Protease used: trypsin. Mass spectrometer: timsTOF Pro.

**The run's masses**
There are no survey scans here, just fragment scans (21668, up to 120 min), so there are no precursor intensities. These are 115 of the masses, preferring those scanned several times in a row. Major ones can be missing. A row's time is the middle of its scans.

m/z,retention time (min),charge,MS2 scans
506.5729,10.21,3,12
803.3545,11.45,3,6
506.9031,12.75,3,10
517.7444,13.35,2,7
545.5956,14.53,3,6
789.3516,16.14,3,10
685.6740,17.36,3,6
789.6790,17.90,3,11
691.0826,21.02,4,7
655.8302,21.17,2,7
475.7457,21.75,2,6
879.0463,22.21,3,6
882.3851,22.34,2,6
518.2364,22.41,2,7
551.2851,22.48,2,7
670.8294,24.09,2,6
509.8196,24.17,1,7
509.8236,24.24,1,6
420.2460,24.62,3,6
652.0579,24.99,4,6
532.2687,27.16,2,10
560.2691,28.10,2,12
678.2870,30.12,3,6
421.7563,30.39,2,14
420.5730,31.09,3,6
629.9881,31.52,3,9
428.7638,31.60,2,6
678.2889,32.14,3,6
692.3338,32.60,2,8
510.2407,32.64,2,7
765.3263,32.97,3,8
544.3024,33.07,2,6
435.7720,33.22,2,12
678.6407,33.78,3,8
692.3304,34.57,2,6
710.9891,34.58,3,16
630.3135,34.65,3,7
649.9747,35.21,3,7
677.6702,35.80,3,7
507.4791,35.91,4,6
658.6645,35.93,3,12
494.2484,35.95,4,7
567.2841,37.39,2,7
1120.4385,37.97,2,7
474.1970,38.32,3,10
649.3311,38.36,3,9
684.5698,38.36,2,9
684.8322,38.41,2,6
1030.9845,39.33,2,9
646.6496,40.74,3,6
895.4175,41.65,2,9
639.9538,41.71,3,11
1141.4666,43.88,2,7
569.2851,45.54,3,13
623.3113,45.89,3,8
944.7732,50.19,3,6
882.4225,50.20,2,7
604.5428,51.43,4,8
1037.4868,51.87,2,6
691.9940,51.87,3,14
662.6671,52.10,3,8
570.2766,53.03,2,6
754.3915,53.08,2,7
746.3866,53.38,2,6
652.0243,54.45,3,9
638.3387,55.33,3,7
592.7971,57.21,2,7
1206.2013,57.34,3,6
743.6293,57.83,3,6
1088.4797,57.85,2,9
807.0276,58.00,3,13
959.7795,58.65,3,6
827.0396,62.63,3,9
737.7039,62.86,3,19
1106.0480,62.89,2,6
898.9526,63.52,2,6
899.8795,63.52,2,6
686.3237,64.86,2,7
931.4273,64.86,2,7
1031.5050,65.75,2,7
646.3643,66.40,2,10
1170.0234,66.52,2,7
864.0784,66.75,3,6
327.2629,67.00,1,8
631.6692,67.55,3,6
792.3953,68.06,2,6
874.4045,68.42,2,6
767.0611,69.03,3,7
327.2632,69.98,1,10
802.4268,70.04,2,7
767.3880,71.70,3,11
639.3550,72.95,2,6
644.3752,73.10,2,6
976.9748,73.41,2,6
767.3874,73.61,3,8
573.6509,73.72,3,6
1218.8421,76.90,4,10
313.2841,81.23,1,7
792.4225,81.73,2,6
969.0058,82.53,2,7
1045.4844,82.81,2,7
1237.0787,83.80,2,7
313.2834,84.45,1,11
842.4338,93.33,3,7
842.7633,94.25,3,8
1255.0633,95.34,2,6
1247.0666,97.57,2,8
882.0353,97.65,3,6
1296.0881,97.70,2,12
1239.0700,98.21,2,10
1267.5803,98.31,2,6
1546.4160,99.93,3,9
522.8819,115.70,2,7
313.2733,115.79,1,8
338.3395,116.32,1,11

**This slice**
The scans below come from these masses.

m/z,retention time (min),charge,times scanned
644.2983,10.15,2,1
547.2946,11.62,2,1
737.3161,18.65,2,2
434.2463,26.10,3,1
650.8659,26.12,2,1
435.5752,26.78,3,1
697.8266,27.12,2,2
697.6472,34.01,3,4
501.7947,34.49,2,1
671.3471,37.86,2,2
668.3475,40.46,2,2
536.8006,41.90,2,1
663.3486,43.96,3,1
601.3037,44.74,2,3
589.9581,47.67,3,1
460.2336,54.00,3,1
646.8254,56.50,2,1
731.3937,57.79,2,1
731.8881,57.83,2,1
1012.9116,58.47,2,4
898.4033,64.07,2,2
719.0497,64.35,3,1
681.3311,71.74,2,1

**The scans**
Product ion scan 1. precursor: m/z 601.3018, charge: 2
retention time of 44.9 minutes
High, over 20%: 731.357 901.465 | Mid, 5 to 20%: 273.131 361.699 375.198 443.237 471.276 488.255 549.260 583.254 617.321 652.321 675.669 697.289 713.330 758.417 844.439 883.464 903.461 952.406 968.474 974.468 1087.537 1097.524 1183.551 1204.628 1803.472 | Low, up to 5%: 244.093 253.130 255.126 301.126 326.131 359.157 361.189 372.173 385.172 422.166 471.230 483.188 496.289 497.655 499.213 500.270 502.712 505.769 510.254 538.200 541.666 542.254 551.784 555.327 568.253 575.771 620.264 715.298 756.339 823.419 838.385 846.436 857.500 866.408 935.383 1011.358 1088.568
Best hit: NWGLNELNNK, probability 99%
Fragment annotation: {"901.465": "y8", "731.357": "y6", "617.321": "y5", "273.131": "a2", "844.439": "y7", "375.198": "y3", "883.464": "y8-H2O", "697.289": "b6-NH3", "443.237": "a4", "1087.537": "y9", "471.230": "b4", "301.126": "b2", "568.253": "b5-NH3"}

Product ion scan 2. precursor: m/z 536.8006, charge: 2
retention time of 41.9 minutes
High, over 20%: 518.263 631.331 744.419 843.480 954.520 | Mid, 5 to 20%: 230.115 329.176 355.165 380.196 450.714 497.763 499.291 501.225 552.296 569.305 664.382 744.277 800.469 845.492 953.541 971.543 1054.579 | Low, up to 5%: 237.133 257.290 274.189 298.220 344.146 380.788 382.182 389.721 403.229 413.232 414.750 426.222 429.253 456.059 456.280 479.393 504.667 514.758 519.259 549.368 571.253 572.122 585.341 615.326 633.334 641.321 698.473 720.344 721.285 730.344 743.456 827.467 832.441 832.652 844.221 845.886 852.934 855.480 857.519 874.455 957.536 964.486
Best hit: TQVLLDEVR, probability 99%
Fragment annotation: {"843.480": "y7", "744.419": "y6", "631.331": "y5", "518.263": "y4", "954.520": "y8-NH3", "953.541": "y8-H2O", "501.225": "y4-NH3", "971.543": "y8", "329.176": "b3", "230.115": "b2", "274.189": "y2", "403.229": "y3"}

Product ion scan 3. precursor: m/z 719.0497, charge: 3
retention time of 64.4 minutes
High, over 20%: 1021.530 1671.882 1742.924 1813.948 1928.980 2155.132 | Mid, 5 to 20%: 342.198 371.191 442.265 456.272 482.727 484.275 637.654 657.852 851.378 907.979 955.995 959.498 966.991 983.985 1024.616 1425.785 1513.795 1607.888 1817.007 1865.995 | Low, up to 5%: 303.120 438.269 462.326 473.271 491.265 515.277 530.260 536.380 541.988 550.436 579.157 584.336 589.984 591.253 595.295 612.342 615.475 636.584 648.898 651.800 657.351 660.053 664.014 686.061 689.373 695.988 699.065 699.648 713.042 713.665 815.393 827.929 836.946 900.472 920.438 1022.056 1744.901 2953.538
Best hit: LLDAAGTSIPTRM(+15.99)WIAPPTK, probability 90%
Fragment annotation: {"1928.980": "y18", "1742.924": "y16", "1671.882": "y15", "1813.948": "y17", "1021.530": "y19++", "342.198": "b3", "1513.795": "y13", "442.265": "y4", "955.995": "y18-H2O++", "1607.888": "y15-CH4SO", "371.191": "internal LDAA", "959.498": "y8", "484.275": "b5", "827.929": "y15-NH3++", "713.042": "precursor-H2O+++", "657.351": "y11++"}

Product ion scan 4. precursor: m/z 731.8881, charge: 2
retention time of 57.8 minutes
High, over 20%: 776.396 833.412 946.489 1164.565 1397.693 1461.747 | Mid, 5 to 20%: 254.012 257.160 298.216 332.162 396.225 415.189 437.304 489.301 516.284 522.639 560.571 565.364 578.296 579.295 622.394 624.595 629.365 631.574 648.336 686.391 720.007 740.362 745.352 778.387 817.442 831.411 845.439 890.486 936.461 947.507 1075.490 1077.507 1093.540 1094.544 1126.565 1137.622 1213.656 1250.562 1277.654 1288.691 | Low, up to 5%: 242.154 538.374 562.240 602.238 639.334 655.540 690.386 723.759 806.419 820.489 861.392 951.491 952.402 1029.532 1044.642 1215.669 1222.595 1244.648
Best hit: ALSQTKM(+15.99)GLNLNR at M+1, probability 25%; else other, probability 75%
Fragment annotation: {"833.412": "b8", "946.489": "b9", "776.396": "b7", "629.365": "b6", "516.284": "y4", "1213.656": "y11-CH4SO", "686.391": "y6", "1277.654": "y11", "639.334": "y11++"}

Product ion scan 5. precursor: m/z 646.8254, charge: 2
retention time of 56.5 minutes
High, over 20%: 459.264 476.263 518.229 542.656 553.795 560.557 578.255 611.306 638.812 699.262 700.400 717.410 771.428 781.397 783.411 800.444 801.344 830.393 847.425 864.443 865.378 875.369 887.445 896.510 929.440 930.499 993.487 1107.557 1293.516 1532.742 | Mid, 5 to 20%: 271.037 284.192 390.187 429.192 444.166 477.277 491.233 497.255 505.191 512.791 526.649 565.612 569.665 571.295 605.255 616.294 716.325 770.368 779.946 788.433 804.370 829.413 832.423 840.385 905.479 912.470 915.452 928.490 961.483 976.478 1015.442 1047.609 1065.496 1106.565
Best hit: ADLEM(+15.99)QIESLK, probability 99%
Fragment annotation: {"717.410": "y6", "993.487": "y8", "864.443": "y7", "476.263": "y4", "700.400": "y6-NH3", "847.425": "y7-NH3", "800.444": "y7-CH4SO", "518.229": "internal LEM(+15.99)Q", "611.306": "y10++", "553.795": "y9++", "497.255": "y8++", "1106.565": "y9", "976.478": "y8-NH3", "505.191": "internal DLEM(+15.99)", "429.192": "b4", "1015.442": "b9-H2O"}

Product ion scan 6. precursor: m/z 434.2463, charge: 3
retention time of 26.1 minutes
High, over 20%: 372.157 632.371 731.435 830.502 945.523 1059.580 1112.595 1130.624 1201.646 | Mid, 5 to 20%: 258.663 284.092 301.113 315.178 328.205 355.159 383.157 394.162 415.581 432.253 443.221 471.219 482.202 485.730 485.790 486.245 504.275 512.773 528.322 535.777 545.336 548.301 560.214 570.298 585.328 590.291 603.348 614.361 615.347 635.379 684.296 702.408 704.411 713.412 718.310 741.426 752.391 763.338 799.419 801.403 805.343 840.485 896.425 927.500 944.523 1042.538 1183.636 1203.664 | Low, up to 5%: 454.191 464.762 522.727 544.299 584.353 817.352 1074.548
Best hit: VAANDVVSIREK, probability 99%
Fragment annotation: {"731.435": "y6", "632.371": "y5", "830.502": "y7", "945.523": "y8", "1059.580": "y9", "1201.646": "y11", "1130.624": "y10", "1112.595": "y10-H2O", "545.336": "y4", "1042.538": "y9-NH3", "615.347": "y5-NH3", "432.253": "y3", "570.298": "b6", "471.219": "b5", "301.113": "internal AND", "504.275": "b10-H2O++", "713.412": "y6-H2O", "614.361": "y5-H2O", "443.221": "a5", "528.322": "y4-NH3", "1183.636": "y11-H2O", "464.762": "y8-NH3++", "454.191": "b5-NH3"}

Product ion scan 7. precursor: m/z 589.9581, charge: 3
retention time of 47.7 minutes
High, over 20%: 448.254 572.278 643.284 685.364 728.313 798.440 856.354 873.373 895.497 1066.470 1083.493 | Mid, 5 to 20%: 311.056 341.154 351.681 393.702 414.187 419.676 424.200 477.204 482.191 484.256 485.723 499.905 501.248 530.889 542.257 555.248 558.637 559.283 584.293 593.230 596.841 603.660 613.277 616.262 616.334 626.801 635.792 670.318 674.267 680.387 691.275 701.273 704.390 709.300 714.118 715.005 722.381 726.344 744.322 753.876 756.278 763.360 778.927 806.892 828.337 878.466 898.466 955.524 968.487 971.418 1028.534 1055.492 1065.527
Best hit: VYHDQTEPLIAYYR, probability 99%
Fragment annotation: {"685.364": "y5", "873.373": "b7", "895.497": "y7", "798.440": "y6", "1083.493": "b9", "572.278": "y4", "856.354": "b7-NH3", "448.254": "y7++", "643.284": "b5", "1066.470": "b9-NH3", "501.248": "y3", "542.257": "b9++", "584.293": "precursor-NH3+++", "485.723": "b8++", "477.204": "b8-NH3++", "878.466": "y7-NH3", "744.322": "b6", "555.248": "y4-NH3"}

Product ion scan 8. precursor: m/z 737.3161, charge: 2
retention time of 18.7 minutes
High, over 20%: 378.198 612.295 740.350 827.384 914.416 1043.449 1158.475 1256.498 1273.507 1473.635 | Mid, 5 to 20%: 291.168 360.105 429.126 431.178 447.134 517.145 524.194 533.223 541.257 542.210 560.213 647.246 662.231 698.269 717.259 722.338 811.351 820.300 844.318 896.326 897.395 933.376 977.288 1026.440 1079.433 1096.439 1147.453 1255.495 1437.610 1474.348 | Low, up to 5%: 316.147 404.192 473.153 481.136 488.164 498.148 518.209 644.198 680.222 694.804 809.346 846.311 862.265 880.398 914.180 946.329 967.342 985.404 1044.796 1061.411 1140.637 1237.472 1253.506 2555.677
Best hit: SIDDESSQAYSSGK, probability 99%
Fragment annotation: {"1273.507": "y12", "914.416": "y9", "1158.475": "y11", "827.384": "y8", "612.295": "y6", "1043.449": "y10", "1256.498": "y12-NH3", "740.350": "y7", "378.198": "y4", "541.257": "y5", "291.168": "y3", "560.213": "b5", "431.178": "b4", "1255.495": "y12-H2O", "897.395": "y9-NH3", "647.246": "b6", "1096.439": "b10", "542.210": "b5-H2O", "447.134": "internal DDES", "933.376": "b9", "1026.440": "y10-NH3", "844.318": "b8-H2O", "722.338": "y7-H2O", "316.147": "b3"}

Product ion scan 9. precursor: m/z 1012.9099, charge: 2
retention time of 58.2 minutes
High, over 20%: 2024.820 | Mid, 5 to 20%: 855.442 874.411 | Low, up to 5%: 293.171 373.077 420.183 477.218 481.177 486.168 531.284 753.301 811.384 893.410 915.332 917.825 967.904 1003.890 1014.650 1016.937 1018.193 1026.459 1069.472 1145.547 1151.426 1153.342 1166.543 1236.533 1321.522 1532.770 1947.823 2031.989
Best hit: no confident match

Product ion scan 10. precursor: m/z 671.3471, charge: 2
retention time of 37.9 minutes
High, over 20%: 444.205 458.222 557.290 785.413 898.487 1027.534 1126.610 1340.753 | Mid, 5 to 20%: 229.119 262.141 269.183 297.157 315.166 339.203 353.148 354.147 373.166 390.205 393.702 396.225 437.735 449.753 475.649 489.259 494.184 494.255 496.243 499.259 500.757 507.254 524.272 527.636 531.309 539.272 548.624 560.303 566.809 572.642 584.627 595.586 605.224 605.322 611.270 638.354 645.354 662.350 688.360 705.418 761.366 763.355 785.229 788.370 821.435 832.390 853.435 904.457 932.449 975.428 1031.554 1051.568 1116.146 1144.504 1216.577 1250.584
Best hit: TNVELPQAVQDK, probability 99%
Fragment annotation: {"785.413": "y7", "1027.534": "y9", "898.487": "y8", "1126.610": "y10", "557.290": "b5", "444.205": "b4", "489.259": "y4", "449.753": "y8++", "315.166": "b3", "560.303": "y5", "297.157": "b3-H2O", "390.205": "y3", "539.272": "b5-H2O", "688.360": "y6", "396.225": "internal PQAV", "662.350": "precursor-H2O++", "229.119": "internal VE", "853.435": "b8", "373.166": "y3-NH3", "262.141": "y2", "339.203": "internal LPQ"}

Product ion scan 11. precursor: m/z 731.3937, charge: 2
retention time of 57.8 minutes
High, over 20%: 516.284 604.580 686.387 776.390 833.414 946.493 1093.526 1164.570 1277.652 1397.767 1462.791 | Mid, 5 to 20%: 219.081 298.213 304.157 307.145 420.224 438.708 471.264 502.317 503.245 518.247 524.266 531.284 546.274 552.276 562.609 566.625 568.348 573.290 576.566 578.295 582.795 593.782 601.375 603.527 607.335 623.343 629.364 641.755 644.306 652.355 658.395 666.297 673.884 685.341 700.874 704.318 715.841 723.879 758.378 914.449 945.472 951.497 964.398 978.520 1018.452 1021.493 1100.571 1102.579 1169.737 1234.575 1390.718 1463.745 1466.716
Best hit: ALSQTKM(+15.99)GLNLNR, probability 90%
Fragment annotation: {"833.414": "b8", "946.493": "b9", "776.390": "b7", "1277.652": "y11", "516.284": "y4", "686.387": "y6", "758.378": "b7-H2O"}

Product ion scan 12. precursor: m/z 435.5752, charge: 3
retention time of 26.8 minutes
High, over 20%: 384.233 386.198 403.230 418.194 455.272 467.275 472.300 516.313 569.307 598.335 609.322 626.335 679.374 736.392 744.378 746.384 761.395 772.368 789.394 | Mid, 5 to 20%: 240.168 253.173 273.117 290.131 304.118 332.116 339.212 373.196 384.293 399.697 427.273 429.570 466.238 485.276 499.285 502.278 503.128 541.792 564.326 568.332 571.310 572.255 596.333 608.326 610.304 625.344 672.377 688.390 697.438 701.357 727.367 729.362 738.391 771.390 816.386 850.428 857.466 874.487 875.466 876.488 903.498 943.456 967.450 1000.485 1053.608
Best hit: not identified

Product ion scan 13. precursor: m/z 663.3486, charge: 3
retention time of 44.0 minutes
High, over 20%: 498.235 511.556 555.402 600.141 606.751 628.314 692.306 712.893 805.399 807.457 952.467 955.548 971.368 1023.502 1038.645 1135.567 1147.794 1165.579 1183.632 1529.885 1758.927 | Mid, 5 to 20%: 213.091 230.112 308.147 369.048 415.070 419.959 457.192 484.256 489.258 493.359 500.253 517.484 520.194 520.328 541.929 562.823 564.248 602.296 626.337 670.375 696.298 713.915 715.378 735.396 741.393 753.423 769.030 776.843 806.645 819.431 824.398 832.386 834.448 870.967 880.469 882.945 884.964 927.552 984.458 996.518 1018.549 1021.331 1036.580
Best hit: TQPAKQPTLAFIGAGNM(+15.99)AR, probability 90%
Fragment annotation: {"1758.927": "y17", "692.306": "y7", "628.314": "y7-CH4SO", "952.467": "y9", "805.399": "y8", "1023.502": "y10", "1183.632": "b11", "712.893": "b14++", "500.253": "y5-CH4SO", "230.112": "b2", "741.393": "y8-CH4SO", "1018.549": "b10-H2O", "834.448": "b8-H2O", "213.091": "b2-NH3", "870.967": "y17-H2O++", "564.248": "y5", "1036.580": "b10"}

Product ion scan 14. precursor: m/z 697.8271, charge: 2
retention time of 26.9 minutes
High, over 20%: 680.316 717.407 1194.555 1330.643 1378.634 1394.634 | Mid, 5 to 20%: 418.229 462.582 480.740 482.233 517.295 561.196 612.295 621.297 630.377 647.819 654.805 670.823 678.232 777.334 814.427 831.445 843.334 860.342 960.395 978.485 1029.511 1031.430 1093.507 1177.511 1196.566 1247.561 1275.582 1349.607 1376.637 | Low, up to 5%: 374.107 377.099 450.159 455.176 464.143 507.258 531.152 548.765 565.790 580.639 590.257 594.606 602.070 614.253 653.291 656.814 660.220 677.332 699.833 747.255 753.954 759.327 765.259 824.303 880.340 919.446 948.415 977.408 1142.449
Best hit: AETDM(+15.99)NSLVEAAK, probability 99%
Fragment annotation: {"1194.555": "y11", "1394.634": "precursor", "717.407": "y7", "831.445": "y8", "630.377": "y6", "517.295": "y5", "418.229": "y4", "1177.511": "b11", "1093.507": "y10", "1029.511": "y10-CH4SO", "978.485": "y9", "860.342": "b8-H2O", "960.395": "b9-NH3", "480.740": "y9-H2O++", "678.232": "b6", "814.427": "y8-NH3", "653.291": "y12-H2O++", "660.220": "b6-H2O", "765.259": "b7", "747.255": "b7-H2O", "464.143": "internal DM(+15.99)NS", "977.408": "b9"}

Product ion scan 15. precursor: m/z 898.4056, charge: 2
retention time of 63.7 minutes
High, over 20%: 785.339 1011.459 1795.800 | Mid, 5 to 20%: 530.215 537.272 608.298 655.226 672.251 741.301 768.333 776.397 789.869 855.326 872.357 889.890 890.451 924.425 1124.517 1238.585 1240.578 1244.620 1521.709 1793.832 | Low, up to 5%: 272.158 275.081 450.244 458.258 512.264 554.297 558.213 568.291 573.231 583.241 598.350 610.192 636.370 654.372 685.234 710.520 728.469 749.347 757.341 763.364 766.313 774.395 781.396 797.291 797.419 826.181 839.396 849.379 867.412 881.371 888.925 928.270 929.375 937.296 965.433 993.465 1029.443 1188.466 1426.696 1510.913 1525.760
Best hit: C(+57.02)GGPWNISGVC(+57.02)ASQFR, probability 99%
Fragment annotation: {"1011.459": "y9", "785.339": "b7", "924.425": "y8", "1521.709": "y13", "1238.585": "y11", "655.226": "b6-NH3", "768.333": "y6", "789.869": "y14++", "672.251": "b6", "530.215": "a5", "537.272": "y4", "855.326": "b8-NH3", "872.357": "b8", "608.298": "y5", "889.890": "precursor-NH3++", "757.341": "a7", "558.213": "b5", "275.081": "b3", "867.412": "y7", "450.244": "y3", "1188.466": "b11", "993.465": "y9-H2O", "929.375": "b9"}

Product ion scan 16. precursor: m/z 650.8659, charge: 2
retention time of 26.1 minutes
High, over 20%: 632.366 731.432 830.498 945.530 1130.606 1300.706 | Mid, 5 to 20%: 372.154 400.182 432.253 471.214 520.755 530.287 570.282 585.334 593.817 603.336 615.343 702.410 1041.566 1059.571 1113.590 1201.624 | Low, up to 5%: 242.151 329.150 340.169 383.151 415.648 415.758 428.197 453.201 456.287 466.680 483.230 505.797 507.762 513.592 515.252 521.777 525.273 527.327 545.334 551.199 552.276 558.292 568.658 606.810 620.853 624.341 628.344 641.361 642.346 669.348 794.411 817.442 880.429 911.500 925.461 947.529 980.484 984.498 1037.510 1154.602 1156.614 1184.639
Same neutral mass as scan 6, at another charge and at about the same time. The peaks in common include that scan's y3, y4, y5, y6, y7, y8, y9 and y10.
Best hit: VAANDVVSIREK, probability 99%
Fragment annotation: {"1300.706": "precursor", "1130.606": "y10", "731.432": "y6", "830.498": "y7", "945.530": "y8", "632.366": "y5", "1059.571": "y9", "1041.566": "y9-H2O", "432.253": "y3", "530.287": "y9++", "570.282": "b6", "471.214": "b5", "615.343": "y5-NH3", "1113.590": "y10-NH3", "453.201": "b5-H2O", "642.346": "precursor-NH3++", "545.334": "y4", "1154.602": "b11", "669.348": "b7", "242.151": "b3", "521.777": "y9-NH3++", "415.758": "y7++", "456.287": "internal VSIR", "552.276": "b6-H2O", "527.327": "y4-H2O"}

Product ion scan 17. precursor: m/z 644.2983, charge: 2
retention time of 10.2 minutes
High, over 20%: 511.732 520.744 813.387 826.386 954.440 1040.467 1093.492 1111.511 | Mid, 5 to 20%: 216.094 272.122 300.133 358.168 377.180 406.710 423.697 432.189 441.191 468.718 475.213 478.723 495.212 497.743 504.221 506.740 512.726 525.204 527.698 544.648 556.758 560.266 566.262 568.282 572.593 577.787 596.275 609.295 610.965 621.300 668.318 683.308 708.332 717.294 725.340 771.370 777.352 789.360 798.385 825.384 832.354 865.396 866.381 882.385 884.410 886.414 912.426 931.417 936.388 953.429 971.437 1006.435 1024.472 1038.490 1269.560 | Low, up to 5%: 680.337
Best hit: SASASAAHAASQAAS, probability 99%
Fragment annotation: {"1111.511": "b13", "1093.492": "b13-H2O", "1040.467": "b12", "520.744": "b12++", "511.732": "b12-H2O++", "813.387": "y9", "954.440": "y11-NH3", "971.437": "y11", "912.426": "b11", "556.758": "y13-NH3++", "884.410": "y10", "825.384": "b10", "953.429": "y11-H2O", "683.308": "b8", "358.168": "y4-H2O", "475.213": "b6", "1024.472": "y12-H2O"}

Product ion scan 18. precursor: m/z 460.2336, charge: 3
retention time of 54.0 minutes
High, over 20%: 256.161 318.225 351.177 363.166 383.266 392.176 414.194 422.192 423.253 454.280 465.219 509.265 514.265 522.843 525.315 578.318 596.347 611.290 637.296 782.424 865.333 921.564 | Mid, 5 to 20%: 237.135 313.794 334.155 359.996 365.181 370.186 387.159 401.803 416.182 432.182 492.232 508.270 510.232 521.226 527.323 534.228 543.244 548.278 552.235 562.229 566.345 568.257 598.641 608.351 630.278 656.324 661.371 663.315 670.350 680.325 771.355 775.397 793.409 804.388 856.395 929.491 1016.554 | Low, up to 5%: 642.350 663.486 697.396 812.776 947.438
Best hit: QSFSFWAAAHVK, probability 99%
Fragment annotation: {"596.347": "y6", "525.315": "y5", "454.280": "y4", "782.424": "y7", "363.166": "b3", "351.177": "internal AAAH", "929.491": "y8", "432.182": "b4-H2O", "568.257": "internal FSFW"}

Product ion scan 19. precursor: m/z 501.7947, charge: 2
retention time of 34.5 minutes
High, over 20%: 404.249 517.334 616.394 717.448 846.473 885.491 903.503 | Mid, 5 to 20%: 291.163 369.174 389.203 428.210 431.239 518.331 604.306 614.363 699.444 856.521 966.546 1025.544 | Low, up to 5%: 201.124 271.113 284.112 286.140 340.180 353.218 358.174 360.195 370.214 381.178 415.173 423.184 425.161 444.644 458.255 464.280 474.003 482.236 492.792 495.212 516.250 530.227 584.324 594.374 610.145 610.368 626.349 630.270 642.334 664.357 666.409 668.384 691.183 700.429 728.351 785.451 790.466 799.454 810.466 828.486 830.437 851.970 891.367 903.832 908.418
Best hit: VGETVLLSGK, probability 99%
Fragment annotation: {"903.503": "y9", "717.448": "y7", "404.249": "y4", "885.491": "y9-H2O", "616.394": "y6", "517.334": "y5", "291.163": "y3", "699.444": "y7-H2O", "369.174": "b4-H2O", "492.792": "precursor-H2O++", "286.140": "b3", "201.124": "internal TV", "799.454": "b8", "828.486": "y8-H2O", "700.429": "y7-NH3"}

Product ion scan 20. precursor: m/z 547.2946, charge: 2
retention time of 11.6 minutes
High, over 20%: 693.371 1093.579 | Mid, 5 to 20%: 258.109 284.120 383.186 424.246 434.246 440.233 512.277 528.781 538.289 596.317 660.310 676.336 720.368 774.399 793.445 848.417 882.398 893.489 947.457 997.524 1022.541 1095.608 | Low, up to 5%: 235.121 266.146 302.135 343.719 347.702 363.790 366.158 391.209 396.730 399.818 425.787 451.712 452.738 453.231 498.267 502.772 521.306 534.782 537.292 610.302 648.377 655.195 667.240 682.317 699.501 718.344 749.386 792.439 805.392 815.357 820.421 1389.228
Best hit: AETVPGVHGAR, probability 99%
Fragment annotation: {"693.371": "y7", "893.489": "y9", "596.317": "y6", "676.336": "y7-NH3", "440.233": "y4", "383.186": "b4-H2O", "538.289": "precursor-H2O++", "1022.541": "y10", "284.120": "b3-H2O", "848.417": "b9", "302.135": "b3", "820.421": "a9", "502.772": "y10-H2O++", "396.730": "y8++", "391.209": "internal PGVH", "792.439": "y8"}

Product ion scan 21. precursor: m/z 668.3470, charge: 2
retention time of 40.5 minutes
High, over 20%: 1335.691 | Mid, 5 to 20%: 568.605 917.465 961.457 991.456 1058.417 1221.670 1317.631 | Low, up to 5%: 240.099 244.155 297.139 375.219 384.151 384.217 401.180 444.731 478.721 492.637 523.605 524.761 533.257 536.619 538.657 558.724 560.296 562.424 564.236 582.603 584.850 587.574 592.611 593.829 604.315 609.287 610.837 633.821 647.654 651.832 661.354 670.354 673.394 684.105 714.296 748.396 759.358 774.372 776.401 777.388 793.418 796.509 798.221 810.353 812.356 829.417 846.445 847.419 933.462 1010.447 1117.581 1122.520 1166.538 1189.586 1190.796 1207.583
Best hit: DREYVLANLDK, probability 90%
Fragment annotation: {"1335.691": "precursor", "961.457": "b8", "847.419": "b7", "829.417": "b7-H2O", "610.837": "y10++", "759.358": "b6-NH3", "748.396": "a6", "564.236": "b4", "401.180": "b3", "776.401": "b6", "560.296": "y5", "673.394": "y6", "1189.586": "b10", "375.219": "y3", "384.151": "b3-NH3"}

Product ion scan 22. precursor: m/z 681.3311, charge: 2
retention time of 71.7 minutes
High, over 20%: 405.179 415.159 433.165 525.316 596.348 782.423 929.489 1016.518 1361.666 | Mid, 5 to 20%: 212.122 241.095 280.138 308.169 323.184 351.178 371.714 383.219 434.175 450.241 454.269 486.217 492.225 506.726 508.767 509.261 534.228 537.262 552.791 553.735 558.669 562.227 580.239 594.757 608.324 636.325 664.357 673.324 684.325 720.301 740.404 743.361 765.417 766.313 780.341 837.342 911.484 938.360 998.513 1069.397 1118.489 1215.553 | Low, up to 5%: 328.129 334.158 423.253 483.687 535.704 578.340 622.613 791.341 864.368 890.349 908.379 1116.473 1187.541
Against scan 18, the neutral mass is about 17.03 Da lighter. Recurring here: scan 18's y4, y5, y6, y7 and y8.
Best hit: (-17.03)-QSFSFWAAAHVK, probability 99%
Fragment annotation: {"782.423": "y7", "596.348": "y6", "415.159": "b4-H2O", "525.316": "y5", "929.489": "y8", "433.165": "b4", "1016.518": "y9", "766.313": "b6", "454.269": "y4", "837.342": "b7", "1215.553": "b11", "562.227": "b5-H2O", "765.417": "y7-NH3", "280.138": "internal AAH", "998.513": "y9-H2O", "580.239": "b5", "308.169": "internal AHV", "508.767": "y9++", "1116.473": "b10", "328.129": "b3-H2O", "908.379": "b8"}

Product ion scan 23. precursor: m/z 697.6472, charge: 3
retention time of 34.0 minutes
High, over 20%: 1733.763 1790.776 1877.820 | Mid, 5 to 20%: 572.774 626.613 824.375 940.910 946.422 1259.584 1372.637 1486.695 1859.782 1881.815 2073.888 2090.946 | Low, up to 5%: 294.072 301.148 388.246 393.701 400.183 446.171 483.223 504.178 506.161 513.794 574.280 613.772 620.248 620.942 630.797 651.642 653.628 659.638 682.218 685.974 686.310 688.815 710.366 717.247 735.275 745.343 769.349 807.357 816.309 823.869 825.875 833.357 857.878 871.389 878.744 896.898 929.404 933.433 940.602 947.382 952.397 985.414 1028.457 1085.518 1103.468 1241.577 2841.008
Best hit: (+57.02)-GVSGSC(+57.02)NIDVVC(+57.02)PEGDGRR, probability 65%; else other, probability 35%
Fragment annotation: {"1877.820": "y17", "1790.776": "y16", "1733.763": "y15", "1859.782": "y17-H2O", "1259.584": "y11", "1486.695": "y13", "626.613": "y17+++", "1372.637": "y12", "572.774": "y10++", "946.422": "y8", "769.349": "y7-NH3", "393.701": "y7++", "823.869": "y14++", "1241.577": "y11-H2O", "929.404": "y8-NH3", "1028.457": "b10-H2O", "947.382": "b9", "301.148": "b3", "388.246": "y3"}

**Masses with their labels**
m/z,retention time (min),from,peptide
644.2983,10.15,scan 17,SASASAAHAASQAAS
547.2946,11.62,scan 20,AETVPGVHGAR
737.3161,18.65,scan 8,SIDDESSQAYSSGK
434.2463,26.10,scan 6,VAANDVVSIREK
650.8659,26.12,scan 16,VAANDVVSIREK
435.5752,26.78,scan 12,unlabelled
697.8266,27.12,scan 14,AETDM(+15.99)NSLVEAAK
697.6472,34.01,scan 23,(+57.02)-GVSGSC(+57.02)NIDVVC(+57.02)PEGDGRR (uncertain)
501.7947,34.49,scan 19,VGETVLLSGK
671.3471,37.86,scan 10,TNVELPQAVQDK
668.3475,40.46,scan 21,DREYVLANLDK
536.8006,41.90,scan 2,TQVLLDEVR
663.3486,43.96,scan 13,TQPAKQPTLAFIGAGNM(+15.99)AR
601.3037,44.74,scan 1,NWGLNELNNK
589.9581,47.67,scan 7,VYHDQTEPLIAYYR
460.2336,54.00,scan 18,QSFSFWAAAHVK
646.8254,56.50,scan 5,ADLEM(+15.99)QIESLK
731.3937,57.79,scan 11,ALSQTKM(+15.99)GLNLNR
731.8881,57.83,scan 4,ALSQTKM(+15.99)GLNLNR at M+1 (only a guess)
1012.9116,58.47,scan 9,unlabelled
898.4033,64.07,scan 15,C(+57.02)GGPWNISGVC(+57.02)ASQFR
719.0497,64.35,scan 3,LLDAAGTSIPTRM(+15.99)WIAPPTK
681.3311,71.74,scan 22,(-17.03)-QSFSFWAAAHVK